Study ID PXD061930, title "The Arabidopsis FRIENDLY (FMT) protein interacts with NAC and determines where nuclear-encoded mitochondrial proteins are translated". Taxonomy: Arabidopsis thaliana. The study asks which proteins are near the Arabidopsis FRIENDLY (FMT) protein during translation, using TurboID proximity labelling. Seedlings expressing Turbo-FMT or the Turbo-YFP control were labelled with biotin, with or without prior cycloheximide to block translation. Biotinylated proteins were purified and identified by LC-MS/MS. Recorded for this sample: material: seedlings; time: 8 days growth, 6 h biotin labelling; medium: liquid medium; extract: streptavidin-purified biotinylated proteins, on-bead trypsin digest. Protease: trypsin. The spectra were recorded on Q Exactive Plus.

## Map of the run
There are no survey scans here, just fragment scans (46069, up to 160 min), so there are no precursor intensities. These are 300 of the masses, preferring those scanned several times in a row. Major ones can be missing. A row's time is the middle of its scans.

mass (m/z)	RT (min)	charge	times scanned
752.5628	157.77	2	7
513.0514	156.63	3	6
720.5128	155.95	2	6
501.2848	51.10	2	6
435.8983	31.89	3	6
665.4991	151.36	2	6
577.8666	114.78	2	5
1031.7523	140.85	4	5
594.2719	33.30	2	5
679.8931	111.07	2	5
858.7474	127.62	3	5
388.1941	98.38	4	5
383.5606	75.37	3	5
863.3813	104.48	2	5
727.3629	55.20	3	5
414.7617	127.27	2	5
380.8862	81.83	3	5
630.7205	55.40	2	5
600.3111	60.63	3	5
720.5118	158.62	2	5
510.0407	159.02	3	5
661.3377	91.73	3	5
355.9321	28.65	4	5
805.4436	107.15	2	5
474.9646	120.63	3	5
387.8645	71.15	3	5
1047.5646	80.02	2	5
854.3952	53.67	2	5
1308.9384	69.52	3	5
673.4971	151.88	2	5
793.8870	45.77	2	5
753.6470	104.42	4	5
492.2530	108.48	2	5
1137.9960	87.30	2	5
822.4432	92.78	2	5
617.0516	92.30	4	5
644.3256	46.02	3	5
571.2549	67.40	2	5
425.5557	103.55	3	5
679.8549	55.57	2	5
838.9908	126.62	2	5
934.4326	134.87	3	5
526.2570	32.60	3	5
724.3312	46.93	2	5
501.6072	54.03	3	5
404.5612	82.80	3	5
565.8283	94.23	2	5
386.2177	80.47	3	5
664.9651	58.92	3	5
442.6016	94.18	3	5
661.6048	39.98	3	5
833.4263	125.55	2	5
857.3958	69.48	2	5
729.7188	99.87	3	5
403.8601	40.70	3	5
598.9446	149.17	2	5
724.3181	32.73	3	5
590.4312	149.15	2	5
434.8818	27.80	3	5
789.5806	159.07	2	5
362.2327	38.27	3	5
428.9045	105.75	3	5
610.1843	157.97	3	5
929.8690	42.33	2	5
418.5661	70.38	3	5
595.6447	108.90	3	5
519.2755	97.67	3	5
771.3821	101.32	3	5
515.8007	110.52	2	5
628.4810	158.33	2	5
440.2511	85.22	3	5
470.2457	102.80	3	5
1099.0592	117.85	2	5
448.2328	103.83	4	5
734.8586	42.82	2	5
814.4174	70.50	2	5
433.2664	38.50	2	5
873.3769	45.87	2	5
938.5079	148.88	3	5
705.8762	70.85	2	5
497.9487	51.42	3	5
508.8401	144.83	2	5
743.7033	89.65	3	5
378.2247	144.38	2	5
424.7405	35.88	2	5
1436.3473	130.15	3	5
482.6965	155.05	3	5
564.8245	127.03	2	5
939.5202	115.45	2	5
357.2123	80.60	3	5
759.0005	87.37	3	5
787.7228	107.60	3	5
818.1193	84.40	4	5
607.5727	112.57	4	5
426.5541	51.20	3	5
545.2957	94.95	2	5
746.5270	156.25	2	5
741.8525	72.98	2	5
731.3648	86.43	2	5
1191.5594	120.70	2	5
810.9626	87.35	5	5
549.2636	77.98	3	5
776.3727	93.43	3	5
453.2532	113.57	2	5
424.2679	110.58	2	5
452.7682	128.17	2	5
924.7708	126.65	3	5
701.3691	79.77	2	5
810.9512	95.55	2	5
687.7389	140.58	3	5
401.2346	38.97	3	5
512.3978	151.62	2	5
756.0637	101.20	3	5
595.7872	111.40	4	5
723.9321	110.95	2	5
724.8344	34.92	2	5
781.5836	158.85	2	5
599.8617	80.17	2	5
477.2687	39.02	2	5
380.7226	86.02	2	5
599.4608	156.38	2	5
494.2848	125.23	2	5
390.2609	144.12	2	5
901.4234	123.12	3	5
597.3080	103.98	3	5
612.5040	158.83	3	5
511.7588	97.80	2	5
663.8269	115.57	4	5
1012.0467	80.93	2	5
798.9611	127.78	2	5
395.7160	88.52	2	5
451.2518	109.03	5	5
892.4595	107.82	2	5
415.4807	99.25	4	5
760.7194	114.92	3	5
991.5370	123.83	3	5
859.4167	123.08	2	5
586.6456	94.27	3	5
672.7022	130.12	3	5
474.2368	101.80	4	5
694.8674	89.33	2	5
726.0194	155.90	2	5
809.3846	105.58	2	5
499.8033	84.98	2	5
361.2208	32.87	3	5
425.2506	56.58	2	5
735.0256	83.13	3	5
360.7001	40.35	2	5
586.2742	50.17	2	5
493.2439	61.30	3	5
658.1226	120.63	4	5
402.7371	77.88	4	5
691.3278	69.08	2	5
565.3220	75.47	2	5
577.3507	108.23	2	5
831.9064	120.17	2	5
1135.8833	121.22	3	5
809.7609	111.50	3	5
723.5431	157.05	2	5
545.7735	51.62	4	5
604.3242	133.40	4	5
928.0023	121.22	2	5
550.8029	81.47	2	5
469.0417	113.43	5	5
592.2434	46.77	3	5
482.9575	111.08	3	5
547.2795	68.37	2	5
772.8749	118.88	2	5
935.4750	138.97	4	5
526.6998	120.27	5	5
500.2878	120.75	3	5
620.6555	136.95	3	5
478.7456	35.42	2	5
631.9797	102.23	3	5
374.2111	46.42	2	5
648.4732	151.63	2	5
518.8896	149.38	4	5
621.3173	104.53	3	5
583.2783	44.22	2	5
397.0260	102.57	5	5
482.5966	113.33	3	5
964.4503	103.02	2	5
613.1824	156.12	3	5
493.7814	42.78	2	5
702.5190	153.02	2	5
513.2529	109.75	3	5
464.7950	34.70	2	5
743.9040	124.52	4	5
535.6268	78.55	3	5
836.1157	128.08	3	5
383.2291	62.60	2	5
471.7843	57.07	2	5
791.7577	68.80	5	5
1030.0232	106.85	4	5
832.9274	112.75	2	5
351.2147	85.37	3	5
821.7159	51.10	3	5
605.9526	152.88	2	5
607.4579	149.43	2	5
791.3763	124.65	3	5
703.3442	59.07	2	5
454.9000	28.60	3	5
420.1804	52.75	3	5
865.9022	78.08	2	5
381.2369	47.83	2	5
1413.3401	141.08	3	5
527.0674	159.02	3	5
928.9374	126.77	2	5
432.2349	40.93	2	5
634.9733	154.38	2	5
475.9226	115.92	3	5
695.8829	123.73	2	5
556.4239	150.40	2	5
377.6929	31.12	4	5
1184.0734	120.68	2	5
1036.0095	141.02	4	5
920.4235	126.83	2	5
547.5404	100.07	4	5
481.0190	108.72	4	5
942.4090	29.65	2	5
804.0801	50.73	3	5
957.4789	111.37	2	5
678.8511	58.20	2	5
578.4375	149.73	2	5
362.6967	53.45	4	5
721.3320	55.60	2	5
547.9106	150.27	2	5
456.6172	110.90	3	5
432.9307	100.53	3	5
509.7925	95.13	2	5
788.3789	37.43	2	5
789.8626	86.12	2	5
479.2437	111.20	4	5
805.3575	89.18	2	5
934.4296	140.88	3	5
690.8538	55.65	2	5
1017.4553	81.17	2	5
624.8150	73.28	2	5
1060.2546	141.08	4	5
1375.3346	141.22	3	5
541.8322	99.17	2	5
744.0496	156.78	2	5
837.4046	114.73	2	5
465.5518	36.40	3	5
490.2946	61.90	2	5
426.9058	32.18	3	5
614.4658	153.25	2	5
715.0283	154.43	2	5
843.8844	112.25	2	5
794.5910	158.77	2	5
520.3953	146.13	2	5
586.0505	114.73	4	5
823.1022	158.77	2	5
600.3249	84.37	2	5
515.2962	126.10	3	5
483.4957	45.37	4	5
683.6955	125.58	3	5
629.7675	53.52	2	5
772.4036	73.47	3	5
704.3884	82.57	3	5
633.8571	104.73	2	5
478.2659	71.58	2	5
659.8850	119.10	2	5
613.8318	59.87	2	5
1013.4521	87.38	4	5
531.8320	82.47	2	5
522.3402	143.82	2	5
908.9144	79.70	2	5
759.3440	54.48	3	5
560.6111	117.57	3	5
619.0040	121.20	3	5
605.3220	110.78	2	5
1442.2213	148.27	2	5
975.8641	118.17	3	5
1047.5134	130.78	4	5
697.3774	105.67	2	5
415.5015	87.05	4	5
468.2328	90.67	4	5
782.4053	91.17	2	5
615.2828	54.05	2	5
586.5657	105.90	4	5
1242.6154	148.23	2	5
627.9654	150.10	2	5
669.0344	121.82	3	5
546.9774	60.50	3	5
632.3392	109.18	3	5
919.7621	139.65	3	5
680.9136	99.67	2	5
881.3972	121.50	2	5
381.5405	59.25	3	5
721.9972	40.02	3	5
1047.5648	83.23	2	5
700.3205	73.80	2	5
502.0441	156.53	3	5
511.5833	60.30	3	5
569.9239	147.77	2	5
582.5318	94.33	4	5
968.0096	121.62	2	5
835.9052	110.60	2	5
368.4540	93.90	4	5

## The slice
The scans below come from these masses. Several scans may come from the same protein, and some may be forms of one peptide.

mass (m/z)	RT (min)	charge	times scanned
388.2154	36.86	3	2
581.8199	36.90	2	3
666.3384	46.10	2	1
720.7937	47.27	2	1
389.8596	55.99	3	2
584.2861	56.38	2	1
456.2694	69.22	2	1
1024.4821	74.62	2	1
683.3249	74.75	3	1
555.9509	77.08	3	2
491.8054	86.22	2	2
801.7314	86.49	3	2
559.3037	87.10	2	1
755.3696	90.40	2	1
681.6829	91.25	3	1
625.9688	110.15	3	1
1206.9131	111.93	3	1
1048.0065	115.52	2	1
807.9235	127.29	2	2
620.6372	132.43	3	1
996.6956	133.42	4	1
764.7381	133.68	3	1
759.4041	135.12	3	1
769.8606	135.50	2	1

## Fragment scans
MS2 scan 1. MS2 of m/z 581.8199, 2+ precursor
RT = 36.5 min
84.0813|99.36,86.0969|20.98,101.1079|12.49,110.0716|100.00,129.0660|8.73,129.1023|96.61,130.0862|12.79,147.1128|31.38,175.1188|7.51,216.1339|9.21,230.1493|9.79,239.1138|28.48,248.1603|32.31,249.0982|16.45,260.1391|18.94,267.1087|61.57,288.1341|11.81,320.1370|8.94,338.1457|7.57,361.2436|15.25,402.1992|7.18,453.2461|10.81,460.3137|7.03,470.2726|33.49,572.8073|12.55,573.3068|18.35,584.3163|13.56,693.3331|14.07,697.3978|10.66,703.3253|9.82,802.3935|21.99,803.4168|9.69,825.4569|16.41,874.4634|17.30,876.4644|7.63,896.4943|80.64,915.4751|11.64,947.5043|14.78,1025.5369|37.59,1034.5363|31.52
Assignments: 147.1128 = y1 +K, 248.1603 = y2 +T, 361.2436 = y3 +L, 460.3137 = y4 +V, 876.4644 = y8, 947.5043 = y9 +A, 1034.5363 = y10 +S, 216.1339 = b2 +KS, 402.1992 = b4 +AD, 703.3253 = b7 +ETA, 802.3935 = b8 +V, 915.4751 = b9 +L, 129.1023 = y1-H2O, 130.0862 = y1-NH3, 230.1493 = y2-H2O, 101.1079 = a1, 573.3068 = parent-NH3++, 84.0813 = immonium K-NH3, 86.0969 = immonium L/I
Best hit: KSADETAVLTK (0.99)
Likely also present: HEAQLNPPTR [z=2] - 175.1188 = y1, 267.1087 = b2, 338.1457 = b3, 470.2726 = y4, 584.3163 = y5, 693.3331 = b6, 697.3978 = y6, 825.4569 = y7, 896.4943 = y8, 1025.5369 = y9

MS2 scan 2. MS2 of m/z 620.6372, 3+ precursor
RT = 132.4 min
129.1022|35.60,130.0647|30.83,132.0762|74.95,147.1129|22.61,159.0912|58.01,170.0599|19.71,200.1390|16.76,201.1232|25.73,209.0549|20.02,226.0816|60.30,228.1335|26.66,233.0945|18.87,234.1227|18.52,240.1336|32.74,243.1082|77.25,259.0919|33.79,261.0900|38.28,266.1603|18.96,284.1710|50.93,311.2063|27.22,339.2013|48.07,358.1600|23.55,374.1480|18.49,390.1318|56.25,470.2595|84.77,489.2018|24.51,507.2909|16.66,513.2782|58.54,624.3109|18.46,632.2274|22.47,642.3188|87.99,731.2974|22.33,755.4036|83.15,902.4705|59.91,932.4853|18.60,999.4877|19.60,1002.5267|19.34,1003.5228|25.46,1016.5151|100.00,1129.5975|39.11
Assignments: 147.1129 = y1 +K, 284.1710 = y2 +H, 513.2782 = y4 +TQ, 642.3188 = y5 +E, 755.4036 = y6 +L, 902.4705 = y7 +F, 1016.5151 = y8 +N, 1129.5975 = y9 +I, 243.1082 = b2 +NQ, 374.1480 = b3 +M, 632.2274 = b5 +EE, 731.2974 = b6 +V, 129.1022 = y1-H2O, 266.1603 = y2-H2O, 624.3109 = y5-H2O, 999.4877 = y8-NH3, 226.0816 = b2-NH3, 200.1390 = int(IN-CO), 228.1335 = int(IN), 233.0945 = int(ME-CO), 259.0919 = int(EE), 261.0900 = int(ME), 358.1600 = int(EEV), 390.1318 = int(MEE), 489.2018 = int(MEEV)
Best hit: NQMEEVINFLETQHK (0.99)

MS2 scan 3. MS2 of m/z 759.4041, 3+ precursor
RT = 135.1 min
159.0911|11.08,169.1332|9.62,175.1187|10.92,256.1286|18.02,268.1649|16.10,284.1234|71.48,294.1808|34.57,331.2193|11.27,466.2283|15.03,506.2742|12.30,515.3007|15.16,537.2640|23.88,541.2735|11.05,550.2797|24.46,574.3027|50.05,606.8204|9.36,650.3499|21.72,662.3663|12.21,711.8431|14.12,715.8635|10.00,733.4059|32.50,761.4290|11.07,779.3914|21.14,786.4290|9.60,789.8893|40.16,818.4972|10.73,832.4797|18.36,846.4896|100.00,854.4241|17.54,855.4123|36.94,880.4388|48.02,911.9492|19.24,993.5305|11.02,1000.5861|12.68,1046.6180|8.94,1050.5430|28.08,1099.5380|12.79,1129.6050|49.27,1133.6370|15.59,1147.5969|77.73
Assignments: 294.1808 = y2 +FK, 466.2283 = y4 +GD, 537.2640 = y5 +A, 650.3499 = y6 +L, 779.3914 = y7 +E, 880.4388 = y8 +T, 993.5305 = y9 +L, 1050.5430 = y10 +G, 1147.5969 = y11 +P, 574.3027 = y11++, 715.8635 = y14++ +PGE, 515.3007 = b5, 662.3663 = b6 +F, 733.4059 = b7 +A, 846.4896 = b8 +L, 1129.6050 = b11 +PGE, 268.1649 = b3-NH3, 818.4972 = a8, 284.1234 = int(PGE)
Best hit: KGVMVFALPGEPGLTELAGDFK (0.99)

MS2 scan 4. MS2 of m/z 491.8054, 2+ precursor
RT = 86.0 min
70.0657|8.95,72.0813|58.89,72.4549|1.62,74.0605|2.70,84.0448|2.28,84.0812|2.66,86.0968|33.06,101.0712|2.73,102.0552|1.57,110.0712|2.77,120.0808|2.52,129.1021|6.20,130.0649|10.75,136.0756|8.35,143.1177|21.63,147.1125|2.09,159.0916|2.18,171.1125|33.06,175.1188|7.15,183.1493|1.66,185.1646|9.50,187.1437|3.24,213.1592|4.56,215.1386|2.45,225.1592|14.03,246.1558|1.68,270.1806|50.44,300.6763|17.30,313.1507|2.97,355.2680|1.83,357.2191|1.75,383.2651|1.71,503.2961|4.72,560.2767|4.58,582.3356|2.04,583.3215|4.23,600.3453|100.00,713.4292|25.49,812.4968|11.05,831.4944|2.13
Assignments: 175.1188 = y1 +R, 503.2961 = y4 +SQI, 600.3453 = y5 +P, 300.6763 = y5++, 713.4292 = y6 +L, 357.2191 = y6++, 812.4968 = y7 +V, 171.1125 = b2 +GL, 270.1806 = b3 +V, 383.2651 = b4 +L, 582.3356 = y5-H2O, 583.3215 = y5-NH3, 143.1177 = a2, 355.2680 = a4, 185.1646 = int(LV-CO), 213.1592 = int(LV), 313.1507 = int(PSQ), 70.0657 = immonium P, 72.0813 = immonium V, 84.0448 = immonium Q-NH3, 86.0968 = immonium L/I, 101.0712 = immonium Q
Best hit: GLVLPSQIR (0.99)

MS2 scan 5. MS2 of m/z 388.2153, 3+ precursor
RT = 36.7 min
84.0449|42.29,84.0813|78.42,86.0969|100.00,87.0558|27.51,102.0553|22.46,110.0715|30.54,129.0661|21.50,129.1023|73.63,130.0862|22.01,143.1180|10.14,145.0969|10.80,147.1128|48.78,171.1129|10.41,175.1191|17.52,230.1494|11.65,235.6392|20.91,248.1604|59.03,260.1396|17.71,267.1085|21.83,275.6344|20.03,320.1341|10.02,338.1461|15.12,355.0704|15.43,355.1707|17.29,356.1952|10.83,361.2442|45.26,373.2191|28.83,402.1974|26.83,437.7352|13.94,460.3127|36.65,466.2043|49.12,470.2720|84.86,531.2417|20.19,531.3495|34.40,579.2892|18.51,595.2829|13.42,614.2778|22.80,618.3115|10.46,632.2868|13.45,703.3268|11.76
The same neutral mass as scan 1, in a different charge state and at about the same time. The peaks in common include that scan's b4, b7, y1, y2, y3 and y4.
Assignments: 147.1128 = y1 +K, 248.1604 = y2 +T, 361.2442 = y3 +L, 460.3127 = y4 +V, 531.3495 = y5 +A, 402.1974 = b4, 531.2417 = b5 +E, 632.2868 = b6 +T, 703.3268 = b7 +A, 129.1023 = y1-H2O, 130.0862 = y1-NH3, 230.1494 = y2-H2O, 614.2778 = b6-H2O, 84.0449 = immonium E-H2O, 84.0813 = immonium K-NH3, 86.0969 = immonium L/I, 102.0553 = immonium E
Best hit: KSADETAVLTK (0.99)
Likely also present: HEAQLNPPTR [z=3] - 175.1191 = y1, 267.1085 = b2, 338.1461 = b3, 373.2191 = y3, 466.2043 = b4, 470.2720 = y4, 579.2892 = b5

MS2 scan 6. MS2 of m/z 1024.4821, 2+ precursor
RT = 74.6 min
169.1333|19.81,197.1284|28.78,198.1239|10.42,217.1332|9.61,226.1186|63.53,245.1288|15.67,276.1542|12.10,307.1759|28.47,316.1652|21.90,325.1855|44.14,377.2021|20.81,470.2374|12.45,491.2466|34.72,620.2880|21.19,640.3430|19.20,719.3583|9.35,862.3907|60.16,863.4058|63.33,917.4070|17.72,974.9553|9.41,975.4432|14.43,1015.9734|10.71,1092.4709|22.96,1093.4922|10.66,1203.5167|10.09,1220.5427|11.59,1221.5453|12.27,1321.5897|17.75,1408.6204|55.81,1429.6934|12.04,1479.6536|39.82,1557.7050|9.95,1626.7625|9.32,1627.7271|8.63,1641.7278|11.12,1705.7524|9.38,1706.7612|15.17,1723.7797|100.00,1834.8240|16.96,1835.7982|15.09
Assignments: 276.1542 = y2 +EK, 377.2021 = y3 +T, 491.2466 = y4 +N, 620.2880 = y5 +E, 719.3583 = y6 +V, 863.4058 = y8 +SG, 1092.4709 = y10 +ND, 1220.5427 = y11 +Q, 1321.5897 = y12 +T, 1408.6204 = y13 +S, 1479.6536 = y14 +A, 1723.7797 = y16 +PF, 862.3907 = y16++, 974.9553 = y18++ +PQ, 197.1284 = b2 +VP, 325.1855 = b3 +Q, 640.3430 = b6 +PFA, 1557.7050 = b15, 1203.5167 = y11-NH3, 1705.7524 = y16-H2O, 1706.7612 = y16-NH3, 1834.8240 = y17-NH3, 917.4070 = y17-H2O++, 307.1759 = b3-H2O, 169.1333 = a2, 1015.9734 = parent-NH3++, 198.1239 = int(PQ-CO), 217.1332 = int(PF-CO), 226.1186 = int(PQ), 245.1288 = int(PF), 316.1652 = int(PFA), 470.2374 = int(PQPF), 1221.5453 = y11 isotope
Best hit: VPQPFASTQNDSGVENTEK (0.99)

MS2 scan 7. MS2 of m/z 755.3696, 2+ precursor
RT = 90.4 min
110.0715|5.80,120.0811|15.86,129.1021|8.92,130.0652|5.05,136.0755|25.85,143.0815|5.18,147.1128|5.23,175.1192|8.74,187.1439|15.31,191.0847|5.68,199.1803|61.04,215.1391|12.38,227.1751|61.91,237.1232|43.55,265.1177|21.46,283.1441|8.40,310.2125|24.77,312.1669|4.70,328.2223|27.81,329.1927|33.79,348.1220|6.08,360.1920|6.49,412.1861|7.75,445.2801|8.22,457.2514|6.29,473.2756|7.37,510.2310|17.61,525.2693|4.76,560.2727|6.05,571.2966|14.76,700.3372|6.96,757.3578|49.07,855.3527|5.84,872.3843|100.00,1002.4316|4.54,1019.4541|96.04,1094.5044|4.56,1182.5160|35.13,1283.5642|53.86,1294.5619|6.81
Assignments: 175.1192 = y1 +R, 329.1927 = y3 +PG, 457.2514 = y4 +Q, 571.2966 = y5 +N, 700.3372 = y6 +E, 757.3578 = y7 +G, 872.3843 = y8 +N[Deamidated], 1019.4541 = y9 +F, 510.2310 = y9++, 1182.5160 = y10 +Y, 1283.5642 = y11 +T, 227.1751 = b2 +IL, 328.2223 = b3 +T, 312.1669 = y3-NH3, 855.3527 = y8-NH3, 1002.4316 = y9-NH3, 310.2125 = b3-H2O, 473.2756 = b4-H2O, 199.1803 = a2, 187.1439 = int(LT-CO), 215.1391 = int(LT), 237.1232 = int(TY-CO), 265.1177 = int(TY), 412.1861 = int(TYF), 525.2693 = int(LTYF), 120.0811 = immonium F, 136.0755 = immonium Y
Best hit: ILTYFN[Deamidated]GENQPGR (0.99)

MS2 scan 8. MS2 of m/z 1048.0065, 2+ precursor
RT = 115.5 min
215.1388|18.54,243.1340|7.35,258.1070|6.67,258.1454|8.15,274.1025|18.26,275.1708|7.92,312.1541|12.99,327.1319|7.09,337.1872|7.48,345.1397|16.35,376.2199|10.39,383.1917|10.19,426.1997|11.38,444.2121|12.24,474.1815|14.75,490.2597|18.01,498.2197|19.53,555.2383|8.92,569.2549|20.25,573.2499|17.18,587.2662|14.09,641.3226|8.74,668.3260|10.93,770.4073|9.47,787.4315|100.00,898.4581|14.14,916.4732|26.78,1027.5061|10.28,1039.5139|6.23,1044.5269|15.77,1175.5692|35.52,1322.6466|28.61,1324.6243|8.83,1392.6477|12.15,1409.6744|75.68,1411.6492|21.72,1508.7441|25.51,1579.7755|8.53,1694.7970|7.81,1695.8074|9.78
Assignments: 275.1708 = y2 +QK, 376.2199 = y3 +T, 490.2597 = y4 +N, 787.4315 = y7 +PSL, 916.4732 = y8 +E, 1044.5269 = y9 +Q, 1175.5692 = y10 +M, 1322.6466 = y11 +F, 1409.6744 = y12 +S, 1508.7441 = y13 +V, 1579.7755 = y14 +A, 1694.7970 = y15 +D, 243.1340 = b2 +EI, 587.2662 = b6, 258.1454 = y2-NH3, 770.4073 = y7-NH3, 898.4581 = y8-H2O, 1027.5061 = y9-NH3, 1392.6477 = y12-NH3, 312.1541 = b3-H2O, 383.1917 = b4-H2O, 498.2197 = b5-H2O, 569.2549 = b6-H2O, 668.3260 = b7-H2O, 215.1388 = a2, 258.1070 = int(QE), 274.1025 = int(SAD), 345.1397 = int(SADA), 641.3226 = int(PSLNTQ), 1695.8074 = y15 isotope
Best hit: EISADAVSFMQEPSLNTQK (0.99)

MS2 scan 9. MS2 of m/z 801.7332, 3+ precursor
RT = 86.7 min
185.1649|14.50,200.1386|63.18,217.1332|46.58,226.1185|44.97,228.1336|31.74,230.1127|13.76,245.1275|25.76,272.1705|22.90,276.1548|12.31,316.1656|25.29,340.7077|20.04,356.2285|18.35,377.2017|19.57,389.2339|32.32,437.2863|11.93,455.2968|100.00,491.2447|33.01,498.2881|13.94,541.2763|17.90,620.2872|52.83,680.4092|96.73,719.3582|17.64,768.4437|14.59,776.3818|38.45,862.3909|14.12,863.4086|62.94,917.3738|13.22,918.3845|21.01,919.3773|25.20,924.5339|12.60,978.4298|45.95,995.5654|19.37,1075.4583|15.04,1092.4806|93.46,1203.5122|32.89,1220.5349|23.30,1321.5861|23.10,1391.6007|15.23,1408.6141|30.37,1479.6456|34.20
Against scan 6, this peptide measures about 355.23 Da heavier. Shared peaks include that scan's y6, y8, y10, y11, y12, y13, y14 and y16++. Shifted by that mass: scan 6's b3 to 680.4092 (b6 here), b6 to 995.5654 (b9 here).
Assignments: 276.1548 = y2 +EK, 377.2017 = y3 +T, 491.2447 = y4 +N, 620.2872 = y5 +E, 719.3582 = y6 +V, 776.3818 = y7 +G, 863.4086 = y8 +S, 978.4298 = y9 +D, 1092.4806 = y10 +N, 1220.5349 = y11 +Q, 1321.5861 = y12 +T, 1408.6141 = y13 +S, 1479.6456 = y14 +A, 862.3909 = y16++ +PF, 228.1336 = b2 +NL, 356.2285 = b3 +K, 455.2968 = b4 +V, 680.4092 = b6 +PQ, 340.7077 = b6++, 389.2339 = b7++ +P, 924.5339 = b8 +F, 995.5654 = b9 +A, 498.2881 = b9++, 1075.4583 = y10-NH3, 1203.5122 = y11-NH3, 1391.6007 = y13-NH3, 437.2863 = b4-H2O, 200.1386 = a2, 217.1332 = int(PF-CO), 226.1185 = int(PQ), 230.1127 = int(TQ), 245.1275 = int(PF), 316.1656 = int(PFA), 541.2763 = int(PQPFA)
Best hit: NLKVPQPFASTQNDSGVENTEK (0.99)

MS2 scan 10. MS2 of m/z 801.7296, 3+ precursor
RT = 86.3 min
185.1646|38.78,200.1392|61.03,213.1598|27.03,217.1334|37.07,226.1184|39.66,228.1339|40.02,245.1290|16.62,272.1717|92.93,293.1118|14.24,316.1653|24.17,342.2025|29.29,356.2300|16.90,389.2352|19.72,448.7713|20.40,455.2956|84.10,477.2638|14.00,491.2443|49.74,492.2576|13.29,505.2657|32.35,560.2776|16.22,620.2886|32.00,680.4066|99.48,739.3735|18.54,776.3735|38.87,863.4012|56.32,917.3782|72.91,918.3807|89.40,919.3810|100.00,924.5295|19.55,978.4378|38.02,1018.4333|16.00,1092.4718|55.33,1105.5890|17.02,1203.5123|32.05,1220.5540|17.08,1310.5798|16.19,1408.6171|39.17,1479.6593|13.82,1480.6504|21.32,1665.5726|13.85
Same precursor as scan 9 and at about the same time. The peaks in common include scan 9's y5, y7, y8, y9, y10, y11, y13 and y14.
Assignments: 491.2443 = y4, 620.2886 = y5 +E, 776.3735 = y7 +GV, 863.4012 = y8 +S, 978.4378 = y9 +D, 1092.4718 = y10 +N, 1220.5540 = y11 +Q, 1408.6171 = y13 +ST, 1479.6593 = y14 +A, 228.1339 = b2 +NL, 356.2300 = b3 +K, 455.2956 = b4 +V, 680.4066 = b6 +PQ, 389.2352 = b7++ +P, 924.5295 = b8 +F, 1203.5123 = y11-NH3, 200.1392 = a2, 217.1334 = int(PF-CO), 226.1184 = int(PQ), 245.1290 = int(PF), 316.1653 = int(PFA), 1480.6504 = y14 isotope
Best hit: NLKVPQPFASTQNDSGVENTEK (0.99)

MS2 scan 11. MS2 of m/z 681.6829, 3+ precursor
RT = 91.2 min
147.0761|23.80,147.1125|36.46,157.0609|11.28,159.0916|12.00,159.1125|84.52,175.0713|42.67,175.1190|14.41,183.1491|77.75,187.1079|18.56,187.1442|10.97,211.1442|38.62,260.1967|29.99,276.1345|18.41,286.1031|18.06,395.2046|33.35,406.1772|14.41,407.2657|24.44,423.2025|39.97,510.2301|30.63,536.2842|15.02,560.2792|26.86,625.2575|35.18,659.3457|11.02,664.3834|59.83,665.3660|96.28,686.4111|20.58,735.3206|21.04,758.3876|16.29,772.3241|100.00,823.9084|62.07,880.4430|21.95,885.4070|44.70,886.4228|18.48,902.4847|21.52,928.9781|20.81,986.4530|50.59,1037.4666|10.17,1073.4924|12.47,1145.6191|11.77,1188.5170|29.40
Assignments: 147.1125 = y1 +K, 260.1967 = y2 +I, 187.1442 = y3++ +I, 686.4111 = y6 +PES, 902.4847 = y8 +DT, 1145.6191 = y10 +DK, 758.3876 = y14++, 823.9084 = y15++ +M, 880.4430 = y16++ +I, 928.9781 = y17++ +P, 187.1079 = b2 +SV, 159.1125 = a2
Best hit: SVPIMNANADKDTPESIIK (0.99)

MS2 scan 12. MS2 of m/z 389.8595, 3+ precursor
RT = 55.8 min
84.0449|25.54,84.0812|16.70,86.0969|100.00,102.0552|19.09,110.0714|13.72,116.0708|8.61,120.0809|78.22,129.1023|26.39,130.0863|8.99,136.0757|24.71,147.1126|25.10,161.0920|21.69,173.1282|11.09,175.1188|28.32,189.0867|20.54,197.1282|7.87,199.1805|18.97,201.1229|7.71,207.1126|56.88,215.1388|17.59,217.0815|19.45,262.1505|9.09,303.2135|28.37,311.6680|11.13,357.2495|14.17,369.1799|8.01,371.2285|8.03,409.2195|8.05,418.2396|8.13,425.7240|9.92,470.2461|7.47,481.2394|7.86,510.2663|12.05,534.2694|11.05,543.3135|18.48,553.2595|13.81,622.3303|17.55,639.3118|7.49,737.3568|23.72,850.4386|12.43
Assignments: 175.1188 = y1 +R, 303.2135 = y2 +K, 418.2396 = y3 +D, 622.3303 = y5 +GF, 311.6680 = y5++, 737.3568 = y6 +D, 369.1799 = y6++, 850.4386 = y7 +L, 425.7240 = y7++, 189.0867 = b2 +TS, 481.2394 = y8-H2O++, 161.0920 = a2, 217.0815 = int(SE), 84.0449 = immonium E-H2O, 84.0812 = immonium K-NH3, 86.0969 = immonium L/I, 102.0552 = immonium E, 120.0809 = immonium F
Best hit: TSELDGFDKR (0.99)

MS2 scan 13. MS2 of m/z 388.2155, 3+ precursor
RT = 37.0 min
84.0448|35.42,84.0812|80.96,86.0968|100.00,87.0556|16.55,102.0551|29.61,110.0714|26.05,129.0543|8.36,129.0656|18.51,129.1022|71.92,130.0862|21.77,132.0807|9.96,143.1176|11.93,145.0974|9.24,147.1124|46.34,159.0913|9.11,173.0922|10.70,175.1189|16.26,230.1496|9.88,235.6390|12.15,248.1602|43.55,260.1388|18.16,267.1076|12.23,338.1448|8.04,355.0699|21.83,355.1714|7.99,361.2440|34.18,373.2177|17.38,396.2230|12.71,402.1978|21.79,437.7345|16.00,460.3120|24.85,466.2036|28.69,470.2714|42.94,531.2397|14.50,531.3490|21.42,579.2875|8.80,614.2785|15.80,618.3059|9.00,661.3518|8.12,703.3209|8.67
The same neutral mass as scan 1, in a different charge state and at about the same time. Recurring here: scan 1's b4, b7, y1, y2, y3 and y4.
Assignments: 147.1124 = y1 +K, 248.1602 = y2 +T, 361.2440 = y3 +L, 460.3120 = y4 +V, 531.3490 = y5 +A, 402.1978 = b4, 531.2397 = b5 +E, 703.3209 = b7 +TA, 129.1022 = y1-H2O, 130.0862 = y1-NH3, 230.1496 = y2-H2O, 614.2785 = b6-H2O, 84.0448 = immonium E-H2O, 84.0812 = immonium K-NH3, 86.0968 = immonium L/I, 102.0551 = immonium E
Best hit: KSADETAVLTK (0.99)
Likely also present: HEAQLNPPTR [z=3] - 175.1189 = y1, 267.1076 = b2, 338.1448 = b3, 373.2177 = y3, 466.2036 = b4, 470.2714 = y4, 579.2875 = b5

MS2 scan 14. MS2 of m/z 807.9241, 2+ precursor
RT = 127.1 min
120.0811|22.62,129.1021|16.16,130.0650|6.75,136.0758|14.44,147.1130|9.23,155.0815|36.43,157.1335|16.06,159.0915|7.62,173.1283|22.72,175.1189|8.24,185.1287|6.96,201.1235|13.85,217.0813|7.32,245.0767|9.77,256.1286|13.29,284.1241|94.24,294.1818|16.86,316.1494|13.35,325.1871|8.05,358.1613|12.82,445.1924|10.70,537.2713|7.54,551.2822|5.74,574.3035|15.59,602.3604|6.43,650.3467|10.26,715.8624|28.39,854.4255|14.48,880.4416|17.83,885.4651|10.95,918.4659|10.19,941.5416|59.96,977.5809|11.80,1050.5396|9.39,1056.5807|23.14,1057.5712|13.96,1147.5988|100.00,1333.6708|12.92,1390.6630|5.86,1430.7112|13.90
Relative to scan 3, the neutral mass is about 661.36 Da lighter. Shared peaks include scan 3's y2, y5, y6, y8, y10, y11, y11++ and y14++. Moved by the same mass: that scan's b8 to 185.1287 (b2 here).
Assignments: 147.1130 = y1 +K, 294.1818 = y2 +F, 537.2713 = y5 +AGD, 650.3467 = y6 +L, 880.4416 = y8 +TE, 1050.5396 = y10 +GL, 1147.5988 = y11 +P, 574.3035 = y11++, 1333.6708 = y13 +GE, 1430.7112 = y14 +P, 715.8624 = y14++, 185.1287 = b2 +AL, 129.1021 = y1-H2O, 157.1335 = a2, 284.1241 = int(PGE), 551.2822 = int(PGEPGL), 120.0811 = immonium F
Best hit: ALPGEPGLTELAGDFK (0.99)

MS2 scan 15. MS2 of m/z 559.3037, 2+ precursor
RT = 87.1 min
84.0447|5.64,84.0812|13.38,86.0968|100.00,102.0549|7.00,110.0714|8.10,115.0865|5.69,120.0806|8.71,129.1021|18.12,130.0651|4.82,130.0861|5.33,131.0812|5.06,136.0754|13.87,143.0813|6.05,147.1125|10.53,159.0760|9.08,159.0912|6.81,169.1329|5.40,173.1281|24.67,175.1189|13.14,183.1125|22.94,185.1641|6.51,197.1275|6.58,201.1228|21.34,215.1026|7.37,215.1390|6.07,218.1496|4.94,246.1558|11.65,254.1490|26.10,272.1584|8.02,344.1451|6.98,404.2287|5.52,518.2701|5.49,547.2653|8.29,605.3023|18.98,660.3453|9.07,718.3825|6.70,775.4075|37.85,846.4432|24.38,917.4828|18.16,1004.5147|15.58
Assignments: 147.1125 = y1 +K, 218.1496 = y2 +A, 404.2287 = y3 +W, 518.2701 = y4 +N, 605.3023 = y5 +S, 718.3825 = y6 +I, 775.4075 = y7 +G, 846.4432 = y8 +A, 917.4828 = y9 +A, 1004.5147 = y10 +S, 201.1228 = b2 +LS, 272.1584 = b3 +A, 129.1021 = y1-H2O, 130.0861 = y1-NH3, 183.1125 = b2-H2O, 254.1490 = b3-H2O, 173.1281 = a2, 115.0865 = int(AA-CO), 131.0812 = int(SA-CO), 143.0813 = int(AA), 159.0760 = int(SA), 84.0812 = immonium K-NH3, 86.0968 = immonium L/I, 159.0912 = immonium W
Best hit: LSAAGISNWAK (0.99)

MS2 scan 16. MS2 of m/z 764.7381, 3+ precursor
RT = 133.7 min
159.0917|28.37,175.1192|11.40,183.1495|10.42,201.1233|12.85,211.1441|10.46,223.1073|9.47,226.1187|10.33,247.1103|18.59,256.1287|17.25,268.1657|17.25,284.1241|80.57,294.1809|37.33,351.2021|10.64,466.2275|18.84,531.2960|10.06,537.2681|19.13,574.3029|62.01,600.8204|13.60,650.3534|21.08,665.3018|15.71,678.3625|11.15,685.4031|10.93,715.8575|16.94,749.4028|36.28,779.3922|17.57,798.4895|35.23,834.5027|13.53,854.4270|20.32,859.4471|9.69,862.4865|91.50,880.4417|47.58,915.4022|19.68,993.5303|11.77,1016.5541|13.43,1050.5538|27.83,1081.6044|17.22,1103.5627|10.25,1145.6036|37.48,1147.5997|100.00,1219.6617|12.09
Relative to scan 3, the neutral mass is about 16.00 Da heavier. The peaks in common include scan 3's y6, y7, y8, y9, y10, y11, y11++ and y14++. Moved by the same mass: that scan's b5 to 531.2960, b6 to 678.3625, b7 to 749.4028, b8 to 862.4865, b11 to 1145.6036.
Assignments: 294.1809 = y2 +FK, 466.2275 = y4 +GD, 537.2681 = y5 +A, 650.3534 = y6 +L, 779.3922 = y7 +E, 880.4417 = y8 +T, 993.5303 = y9 +L, 1050.5538 = y10 +G, 1147.5997 = y11 +P, 574.3029 = y11++, 715.8575 = y14++ +PGE, 531.2960 = b5, 678.3625 = b6 +F, 749.4028 = b7 +A, 862.4865 = b8 +L, 1016.5541 = b10 +PG, 1145.6036 = b11 +E, 268.1657 = b3-NH3, 685.4031 = b7-CH4SO, 798.4895 = b8-CH4SO, 1081.6044 = b11-CH4SO, 183.1495 = int(LP-CO), 211.1441 = int(LP), 247.1103 = int(VM[Oxidation]), 284.1241 = int(PGE)
Best hit: KGVM[Oxidation]VFALPGEPGLTELAGDFK (0.99)

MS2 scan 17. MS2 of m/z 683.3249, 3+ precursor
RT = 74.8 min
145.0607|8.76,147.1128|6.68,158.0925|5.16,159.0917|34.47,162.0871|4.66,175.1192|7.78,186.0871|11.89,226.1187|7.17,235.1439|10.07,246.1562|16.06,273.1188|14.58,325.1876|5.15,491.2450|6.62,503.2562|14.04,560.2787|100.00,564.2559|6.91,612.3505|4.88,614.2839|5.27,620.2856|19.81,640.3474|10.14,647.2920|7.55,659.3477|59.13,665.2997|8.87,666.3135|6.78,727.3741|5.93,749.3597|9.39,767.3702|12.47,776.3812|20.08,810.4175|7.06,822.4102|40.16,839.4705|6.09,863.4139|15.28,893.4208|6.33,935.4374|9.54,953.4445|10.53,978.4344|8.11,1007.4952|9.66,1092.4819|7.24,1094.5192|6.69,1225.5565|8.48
Same neutral mass as scan 6, in a different charge state and at about the same time. The peaks in common include scan 6's b3, b6, y4, y5, y8 and y10.
Assignments: 147.1128 = y1 +K, 491.2450 = y4 +NTE, 620.2856 = y5 +E, 776.3812 = y7 +GV, 863.4139 = y8 +S, 978.4344 = y9 +D, 1092.4819 = y10 +N, 325.1876 = b3 +VPQ, 640.3474 = b6 +PFA, 727.3741 = b7 +S, 810.4175 = b8-H2O, 612.3505 = a6
Best hit: VPQPFASTQNDSGVENTEK (0.99)

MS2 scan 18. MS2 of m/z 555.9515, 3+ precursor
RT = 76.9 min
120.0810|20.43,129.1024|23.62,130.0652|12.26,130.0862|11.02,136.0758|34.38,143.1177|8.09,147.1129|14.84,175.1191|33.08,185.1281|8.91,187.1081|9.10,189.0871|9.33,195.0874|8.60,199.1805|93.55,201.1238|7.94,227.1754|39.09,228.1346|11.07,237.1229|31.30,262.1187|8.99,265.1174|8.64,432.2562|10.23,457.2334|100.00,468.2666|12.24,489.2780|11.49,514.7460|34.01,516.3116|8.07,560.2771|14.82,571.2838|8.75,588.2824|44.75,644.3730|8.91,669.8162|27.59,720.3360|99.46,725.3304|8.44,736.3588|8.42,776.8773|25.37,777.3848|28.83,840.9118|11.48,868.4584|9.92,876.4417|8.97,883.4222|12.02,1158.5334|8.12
Compared with scan 7, the neutral mass is about 156.11 Da heavier. The peaks in common include scan 7's b2 and y1. Shifted by that mass, divided by the ion's charge: that scan's y9++ to 588.2824 (y10++ here).
Assignments: 175.1191 = y1 +R, 457.2334 = y8++, 514.7460 = y9++ +N[Deamidated], 588.2824 = y10++ +F, 669.8162 = y11++ +Y, 720.3360 = y12++ +T, 776.8773 = y13++ +L, 227.1754 = b2 +IL, 468.2666 = y4-NH3, 1158.5334 = y10-NH3, 736.3588 = b6-NH3, 199.1805 = a2, 237.1229 = int(TY-CO), 265.1174 = int(TY), 120.0810 = immonium F, 136.0758 = immonium Y, 777.3848 = y13++ isotope
Best hit: ILTYFN[Deamidated]GENQPGRR (0.98)

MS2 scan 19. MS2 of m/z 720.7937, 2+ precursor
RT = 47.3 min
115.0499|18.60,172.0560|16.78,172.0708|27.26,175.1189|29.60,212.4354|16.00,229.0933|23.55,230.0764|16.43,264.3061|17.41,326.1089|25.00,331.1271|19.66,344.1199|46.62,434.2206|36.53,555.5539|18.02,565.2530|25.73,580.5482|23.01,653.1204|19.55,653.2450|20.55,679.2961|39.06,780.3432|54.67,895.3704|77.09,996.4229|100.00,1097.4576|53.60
Assignments: 175.1189 = y1 +R, 434.2206 = y3 +MQ, 565.2530 = y4 +M, 679.2961 = y5 +N, 780.3432 = y6 +T, 895.3704 = y7 +D, 996.4229 = y8 +T, 1097.4576 = y9 +T, 115.0499 = b2 +GG, 172.0708 = b3 +G, 229.0933 = b4 +G, 344.1199 = b5 +D, 326.1089 = b5-H2O, 230.0764 = int(GGD)
Best hit: GGGGDTTDTNMMQR (0.99)

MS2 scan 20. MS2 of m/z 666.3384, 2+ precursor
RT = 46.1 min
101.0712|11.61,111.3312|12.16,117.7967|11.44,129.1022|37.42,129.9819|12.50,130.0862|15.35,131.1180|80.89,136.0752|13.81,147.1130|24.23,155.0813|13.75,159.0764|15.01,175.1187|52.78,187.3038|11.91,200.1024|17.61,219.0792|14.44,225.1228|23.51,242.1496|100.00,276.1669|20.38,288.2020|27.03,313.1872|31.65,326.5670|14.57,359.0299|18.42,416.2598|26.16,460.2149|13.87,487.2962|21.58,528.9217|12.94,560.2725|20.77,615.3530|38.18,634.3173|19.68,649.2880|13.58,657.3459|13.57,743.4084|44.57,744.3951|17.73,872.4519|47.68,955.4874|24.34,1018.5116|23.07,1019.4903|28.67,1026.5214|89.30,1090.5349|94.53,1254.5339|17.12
Assignments: 175.1187 = y1 +R, 288.2020 = y2 +L, 416.2598 = y3 +Q, 487.2962 = y4 +A, 615.3530 = y5 +Q, 743.4084 = y6 +Q, 872.4519 = y7 +E, 1019.4903 = y8 +M[Oxidation], 1090.5349 = y9 +A, 242.1496 = b2 +LQ, 313.1872 = b3 +A, 460.2149 = b4 +M[Oxidation], 955.4874 = y8-CH4SO, 225.1228 = b2-NH3, 200.1024 = int(QA), 219.0792 = int(AM[Oxidation]), 101.0712 = immonium Q
Best hit: LQAM[Oxidation]EQQAQLR (0.99)

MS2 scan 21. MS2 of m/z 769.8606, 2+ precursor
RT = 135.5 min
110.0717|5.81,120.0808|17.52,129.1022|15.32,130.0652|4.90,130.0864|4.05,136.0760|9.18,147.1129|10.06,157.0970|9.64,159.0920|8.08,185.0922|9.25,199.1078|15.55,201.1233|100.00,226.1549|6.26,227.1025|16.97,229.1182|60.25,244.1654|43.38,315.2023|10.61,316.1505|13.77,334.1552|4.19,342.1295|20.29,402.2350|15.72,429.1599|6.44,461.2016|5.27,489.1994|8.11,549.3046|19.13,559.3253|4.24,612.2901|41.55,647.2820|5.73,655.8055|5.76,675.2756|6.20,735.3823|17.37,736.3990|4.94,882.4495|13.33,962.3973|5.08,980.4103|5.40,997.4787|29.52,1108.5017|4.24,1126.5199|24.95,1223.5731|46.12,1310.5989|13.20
Assignments: 147.1129 = y1 +K, 244.1654 = y2 +P, 315.2023 = y3 +A, 402.2350 = y4 +S, 549.3046 = y5 +F, 735.3823 = y6 +W, 882.4495 = y7 +F, 997.4787 = y8 +D, 1126.5199 = y9 +E, 1223.5731 = y10 +P, 612.2901 = y10++, 1310.5989 = y11 +S, 655.8055 = y11++, 229.1182 = b2 +DL, 316.1505 = b3 +S, 129.1022 = y1-H2O, 130.0864 = y1-NH3, 226.1549 = y2-H2O, 1108.5017 = y9-H2O, 201.1233 = a2, 157.0970 = int(SP-CO), 185.0922 = int(SP), 199.1078 = int(PE-CO), 227.1025 = int(PE), 334.1552 = int(FW), 342.1295 = int(PED), 429.1599 = int(SPED), 489.1994 = int(PEDF), 675.2756 = int(PEDFW), 120.0808 = immonium F, 159.0920 = immonium W
Best hit: DLSPEDFWFSAPK (0.99)

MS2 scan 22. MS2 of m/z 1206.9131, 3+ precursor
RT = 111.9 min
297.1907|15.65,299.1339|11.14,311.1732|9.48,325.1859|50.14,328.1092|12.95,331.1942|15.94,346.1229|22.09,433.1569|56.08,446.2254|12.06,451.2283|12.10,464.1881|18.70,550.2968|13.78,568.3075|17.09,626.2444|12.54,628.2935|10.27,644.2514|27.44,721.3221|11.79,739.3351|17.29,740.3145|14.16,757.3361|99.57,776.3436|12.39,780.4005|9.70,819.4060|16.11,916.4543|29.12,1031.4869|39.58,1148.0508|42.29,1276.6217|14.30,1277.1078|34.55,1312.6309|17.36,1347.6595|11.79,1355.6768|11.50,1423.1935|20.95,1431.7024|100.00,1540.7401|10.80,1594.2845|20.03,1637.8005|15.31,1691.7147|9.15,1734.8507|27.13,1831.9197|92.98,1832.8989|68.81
Assignments: 331.1942 = y3 +SPK, 446.2254 = y4 +D, 776.3436 = y8, 1540.7401 = y16, 1637.8005 = y17 +P, 819.4060 = y17++, 1734.8507 = y18 +P, 1831.9197 = y19 +P, 916.4543 = y19++, 1148.0508 = y23++, 1276.6217 = y26++ +GTV, 1347.6595 = y28++ +AA, 1431.7024 = y30++ +PA, 346.1229 = b3 +[Acetyl]-SSE, 433.1569 = b4 +S, 644.2514 = b6 +PN, 757.3361 = b7 +L, 1423.1935 = y30-NH3++, 328.1092 = b3-H2O, 626.2444 = b6-H2O, 739.3351 = b7-H2O, 740.3145 = b7-NH3, 1031.4869 = b21-NH3++, 299.1339 = int(SPN), 311.1732 = int(PAAA), 325.1859 = int(PNL), 464.1881 = int(PDNH)
Best hit: [Acetyl]-SSESPNLPAAAGTVPDNHPPPPPVVTAAEAGSDDSPK (0.90)

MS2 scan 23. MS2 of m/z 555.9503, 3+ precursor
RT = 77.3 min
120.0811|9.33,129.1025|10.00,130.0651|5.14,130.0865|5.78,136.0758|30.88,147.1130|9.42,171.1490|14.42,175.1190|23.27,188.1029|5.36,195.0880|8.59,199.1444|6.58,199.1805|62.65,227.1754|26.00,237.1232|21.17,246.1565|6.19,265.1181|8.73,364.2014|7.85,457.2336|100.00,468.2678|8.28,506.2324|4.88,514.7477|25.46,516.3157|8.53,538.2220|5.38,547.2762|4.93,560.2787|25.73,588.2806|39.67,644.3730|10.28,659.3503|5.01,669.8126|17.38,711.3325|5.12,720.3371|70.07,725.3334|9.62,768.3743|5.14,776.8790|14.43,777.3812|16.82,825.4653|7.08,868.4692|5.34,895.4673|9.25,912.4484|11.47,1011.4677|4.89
Same precursor as scan 18 and at about the same time. Recurring here: that scan's b2, y1, y8++, y9++, y10++, y11++, y12++ and y13++.
Assignments: 175.1190 = y1 +R, 364.2014 = y6++, 457.2336 = y8++ +GE, 514.7477 = y9++ +N[Deamidated], 588.2806 = y10++ +F, 669.8126 = y11++ +Y, 720.3371 = y12++ +T, 776.8790 = y13++ +L, 227.1754 = b2 +IL, 468.2678 = y4-NH3, 1011.4677 = y9-NH3, 506.2324 = y9-NH3++, 711.3325 = y12-H2O++, 199.1805 = a2, 237.1232 = int(TY-CO), 265.1181 = int(TY), 120.0811 = immonium F, 136.0758 = immonium Y, 777.3812 = y13++ isotope
Best hit: ILTYFN[Deamidated]GENQPGRR (0.99)

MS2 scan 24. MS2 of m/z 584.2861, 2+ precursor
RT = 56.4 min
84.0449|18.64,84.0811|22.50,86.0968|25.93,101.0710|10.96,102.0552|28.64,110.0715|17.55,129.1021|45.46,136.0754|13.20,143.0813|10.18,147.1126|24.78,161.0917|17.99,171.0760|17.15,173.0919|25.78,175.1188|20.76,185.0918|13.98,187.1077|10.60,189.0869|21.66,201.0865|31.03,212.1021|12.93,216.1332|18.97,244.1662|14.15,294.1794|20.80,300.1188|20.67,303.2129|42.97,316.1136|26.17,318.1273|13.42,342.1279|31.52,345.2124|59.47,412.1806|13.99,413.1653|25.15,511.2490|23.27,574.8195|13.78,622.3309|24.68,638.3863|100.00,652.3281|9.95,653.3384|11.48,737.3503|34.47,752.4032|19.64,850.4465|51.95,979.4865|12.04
Same neutral mass as scan 12, in a different charge state. The peaks in common include that scan's b2, y1, y2, y5, y6 and y7.
Assignments: 175.1188 = y1 +R, 303.2129 = y2 +K, 622.3309 = y5 +GFD, 737.3503 = y6 +D, 850.4465 = y7 +L, 979.4865 = y8 +E, 189.0869 = b2 +TS, 318.1273 = b3 +E, 171.0760 = b2-H2O, 300.1188 = b3-H2O, 161.0917 = a2, 84.0449 = immonium E-H2O, 84.0811 = immonium K-NH3, 86.0968 = immonium L/I, 102.0552 = immonium E
Best hit: TSELDGFDKR (0.99)

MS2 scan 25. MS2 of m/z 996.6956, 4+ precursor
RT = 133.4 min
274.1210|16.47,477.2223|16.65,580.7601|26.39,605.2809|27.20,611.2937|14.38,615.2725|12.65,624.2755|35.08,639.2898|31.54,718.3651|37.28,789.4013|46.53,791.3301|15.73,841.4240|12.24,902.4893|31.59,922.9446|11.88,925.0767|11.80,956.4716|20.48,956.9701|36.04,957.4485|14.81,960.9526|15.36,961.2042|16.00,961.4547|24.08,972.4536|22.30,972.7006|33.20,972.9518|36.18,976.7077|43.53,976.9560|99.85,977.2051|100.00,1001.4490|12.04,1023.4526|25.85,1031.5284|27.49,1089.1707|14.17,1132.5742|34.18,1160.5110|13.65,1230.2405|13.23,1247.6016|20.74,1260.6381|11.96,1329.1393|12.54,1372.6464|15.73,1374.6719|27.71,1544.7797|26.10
Assignments: -
Best hit: not identified

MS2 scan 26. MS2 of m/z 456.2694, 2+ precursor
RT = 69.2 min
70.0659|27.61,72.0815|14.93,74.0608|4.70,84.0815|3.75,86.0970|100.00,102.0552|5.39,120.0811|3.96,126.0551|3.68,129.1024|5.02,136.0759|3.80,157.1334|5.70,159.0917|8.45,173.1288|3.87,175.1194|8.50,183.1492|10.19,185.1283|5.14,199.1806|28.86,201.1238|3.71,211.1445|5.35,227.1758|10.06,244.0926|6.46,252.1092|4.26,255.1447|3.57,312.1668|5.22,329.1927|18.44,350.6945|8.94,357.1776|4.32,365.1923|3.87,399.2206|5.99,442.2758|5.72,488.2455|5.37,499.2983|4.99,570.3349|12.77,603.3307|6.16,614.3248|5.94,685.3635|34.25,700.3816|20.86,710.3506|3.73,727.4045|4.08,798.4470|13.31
Assignments: 175.1194 = y1 +R, 329.1927 = y3 +PG, 442.2758 = y4 +I, 570.3349 = y5 +Q, 685.3635 = y6 +D, 798.4470 = y7 +L, 227.1758 = b2 +IL, 312.1668 = y3-NH3, 199.1806 = a2, 183.1492 = int(IP-CO), 211.1445 = int(IP), 244.0926 = int(DQ), 357.1776 = int(LDQ), 70.0659 = immonium P, 86.0970 = immonium L/I
Best hit: ILDQIPGR (0.99)

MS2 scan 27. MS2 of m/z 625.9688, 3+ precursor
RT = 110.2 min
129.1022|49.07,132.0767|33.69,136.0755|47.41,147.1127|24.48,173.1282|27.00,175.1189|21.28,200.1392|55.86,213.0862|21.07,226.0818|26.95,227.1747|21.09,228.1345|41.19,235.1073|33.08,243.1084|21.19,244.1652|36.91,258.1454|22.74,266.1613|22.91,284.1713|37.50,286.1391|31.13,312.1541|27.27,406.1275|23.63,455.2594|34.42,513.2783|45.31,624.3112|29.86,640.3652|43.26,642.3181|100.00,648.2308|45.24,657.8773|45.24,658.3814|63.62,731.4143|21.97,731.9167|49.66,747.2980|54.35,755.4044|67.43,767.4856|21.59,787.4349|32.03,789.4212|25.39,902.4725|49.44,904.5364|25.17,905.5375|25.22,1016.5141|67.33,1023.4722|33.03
Against scan 2, this peptide measures about 15.99 Da heavier. Recurring here: that scan's b2, y1, y2, y4, y5, y6, y7 and y8. Moved by the same mass: that scan's b5 to 648.2308, b6 to 747.2980.
Assignments: 147.1127 = y1 +K, 284.1713 = y2 +H, 513.2783 = y4 +TQ, 642.3181 = y5 +E, 755.4044 = y6 +L, 902.4725 = y7 +F, 1016.5141 = y8 +N, 243.1084 = b2 +NQ, 648.2308 = b5 +M[Oxidation]EE, 747.2980 = b6 +V, 129.1022 = y1-H2O, 266.1613 = y2-H2O, 624.3112 = y5-H2O, 226.0818 = b2-NH3, 406.1275 = int(M[Oxidation]EE)
Best hit: NQM[Oxidation]EEVINFLETQHK (0.99)

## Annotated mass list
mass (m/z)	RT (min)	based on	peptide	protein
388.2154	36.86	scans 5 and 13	KSADETAVLTK	PTEN2A
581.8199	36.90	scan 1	KSADETAVLTK	PTEN2A
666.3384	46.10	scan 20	LQAM[Oxidation]EQQAQLR	BZIP30
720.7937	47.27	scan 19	GGGGDTTDTNMMQR	BZIP30
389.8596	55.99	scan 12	TSELDGFDKR	PTEN2A
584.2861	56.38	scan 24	TSELDGFDKR	PTEN2A
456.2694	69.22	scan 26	ILDQIPGR	ALAAT1
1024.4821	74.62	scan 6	VPQPFASTQNDSGVENTEK	PTEN2A
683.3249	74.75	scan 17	VPQPFASTQNDSGVENTEK	PTEN2A
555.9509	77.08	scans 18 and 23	ILTYFN[Deamidated]GENQPGRR	PTEN2A
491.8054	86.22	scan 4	GLVLPSQIR	PTEN2A
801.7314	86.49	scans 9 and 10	NLKVPQPFASTQNDSGVENTEK	PTEN2A
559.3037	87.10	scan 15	LSAAGISNWAK	PTEN2A
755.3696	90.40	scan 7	ILTYFN[Deamidated]GENQPGR	PTEN2A
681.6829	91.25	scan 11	SVPIMNANADKDTPESIIK	T1G12.19
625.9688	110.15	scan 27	NQM[Oxidation]EEVINFLETQHK	PTEN2A
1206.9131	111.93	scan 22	[Acetyl]-SSESPNLPAAAGTVPDNHPPPPPVVTAAEAGSDDSPK	PTEN2A
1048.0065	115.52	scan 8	EISADAVSFMQEPSLNTQK	T1G12.19
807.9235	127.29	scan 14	ALPGEPGLTELAGDFK	PTEN2A
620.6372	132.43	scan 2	NQMEEVINFLETQHK	PTEN2A
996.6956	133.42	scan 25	unknown	-
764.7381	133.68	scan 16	KGVM[Oxidation]VFALPGEPGLTELAGDFK	PTEN2A
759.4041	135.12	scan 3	KGVMVFALPGEPGLTELAGDFK	PTEN2A
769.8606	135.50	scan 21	DLSPEDFWFSAPK	PTEN2A

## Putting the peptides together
- Scans 1, 2, 3, 4, 5, 6, 7, 9, 10, 12, 13, 14, 15, 16, 17, 18, 21, 22, 23, 24 and 27: 13 peptides of Phosphatidylinositol 3,4,5-trisphosphate 3-phosphatase and protein-tyrosine-phosphatase PTEN2A (PTEN2A, Q9LT75). These scans cover residues 2-38, 44-76, 187-201, 304-312, 320-333, 372-406, 433-442 and 534-544 of its 611 residues.
- Scans 8 and 11: 2 peptides of Uncharacterized protein T1G12.19 (T1G12.19, Q9CA03). These scans cover residues 685-722 of its 963 residues.
- Scans 19 and 20: 2 peptides of bZIP transcription factor 30 (BZIP30, Q9SIG8). These scans cover residues 2-15 and 437-447 of its 519 residues.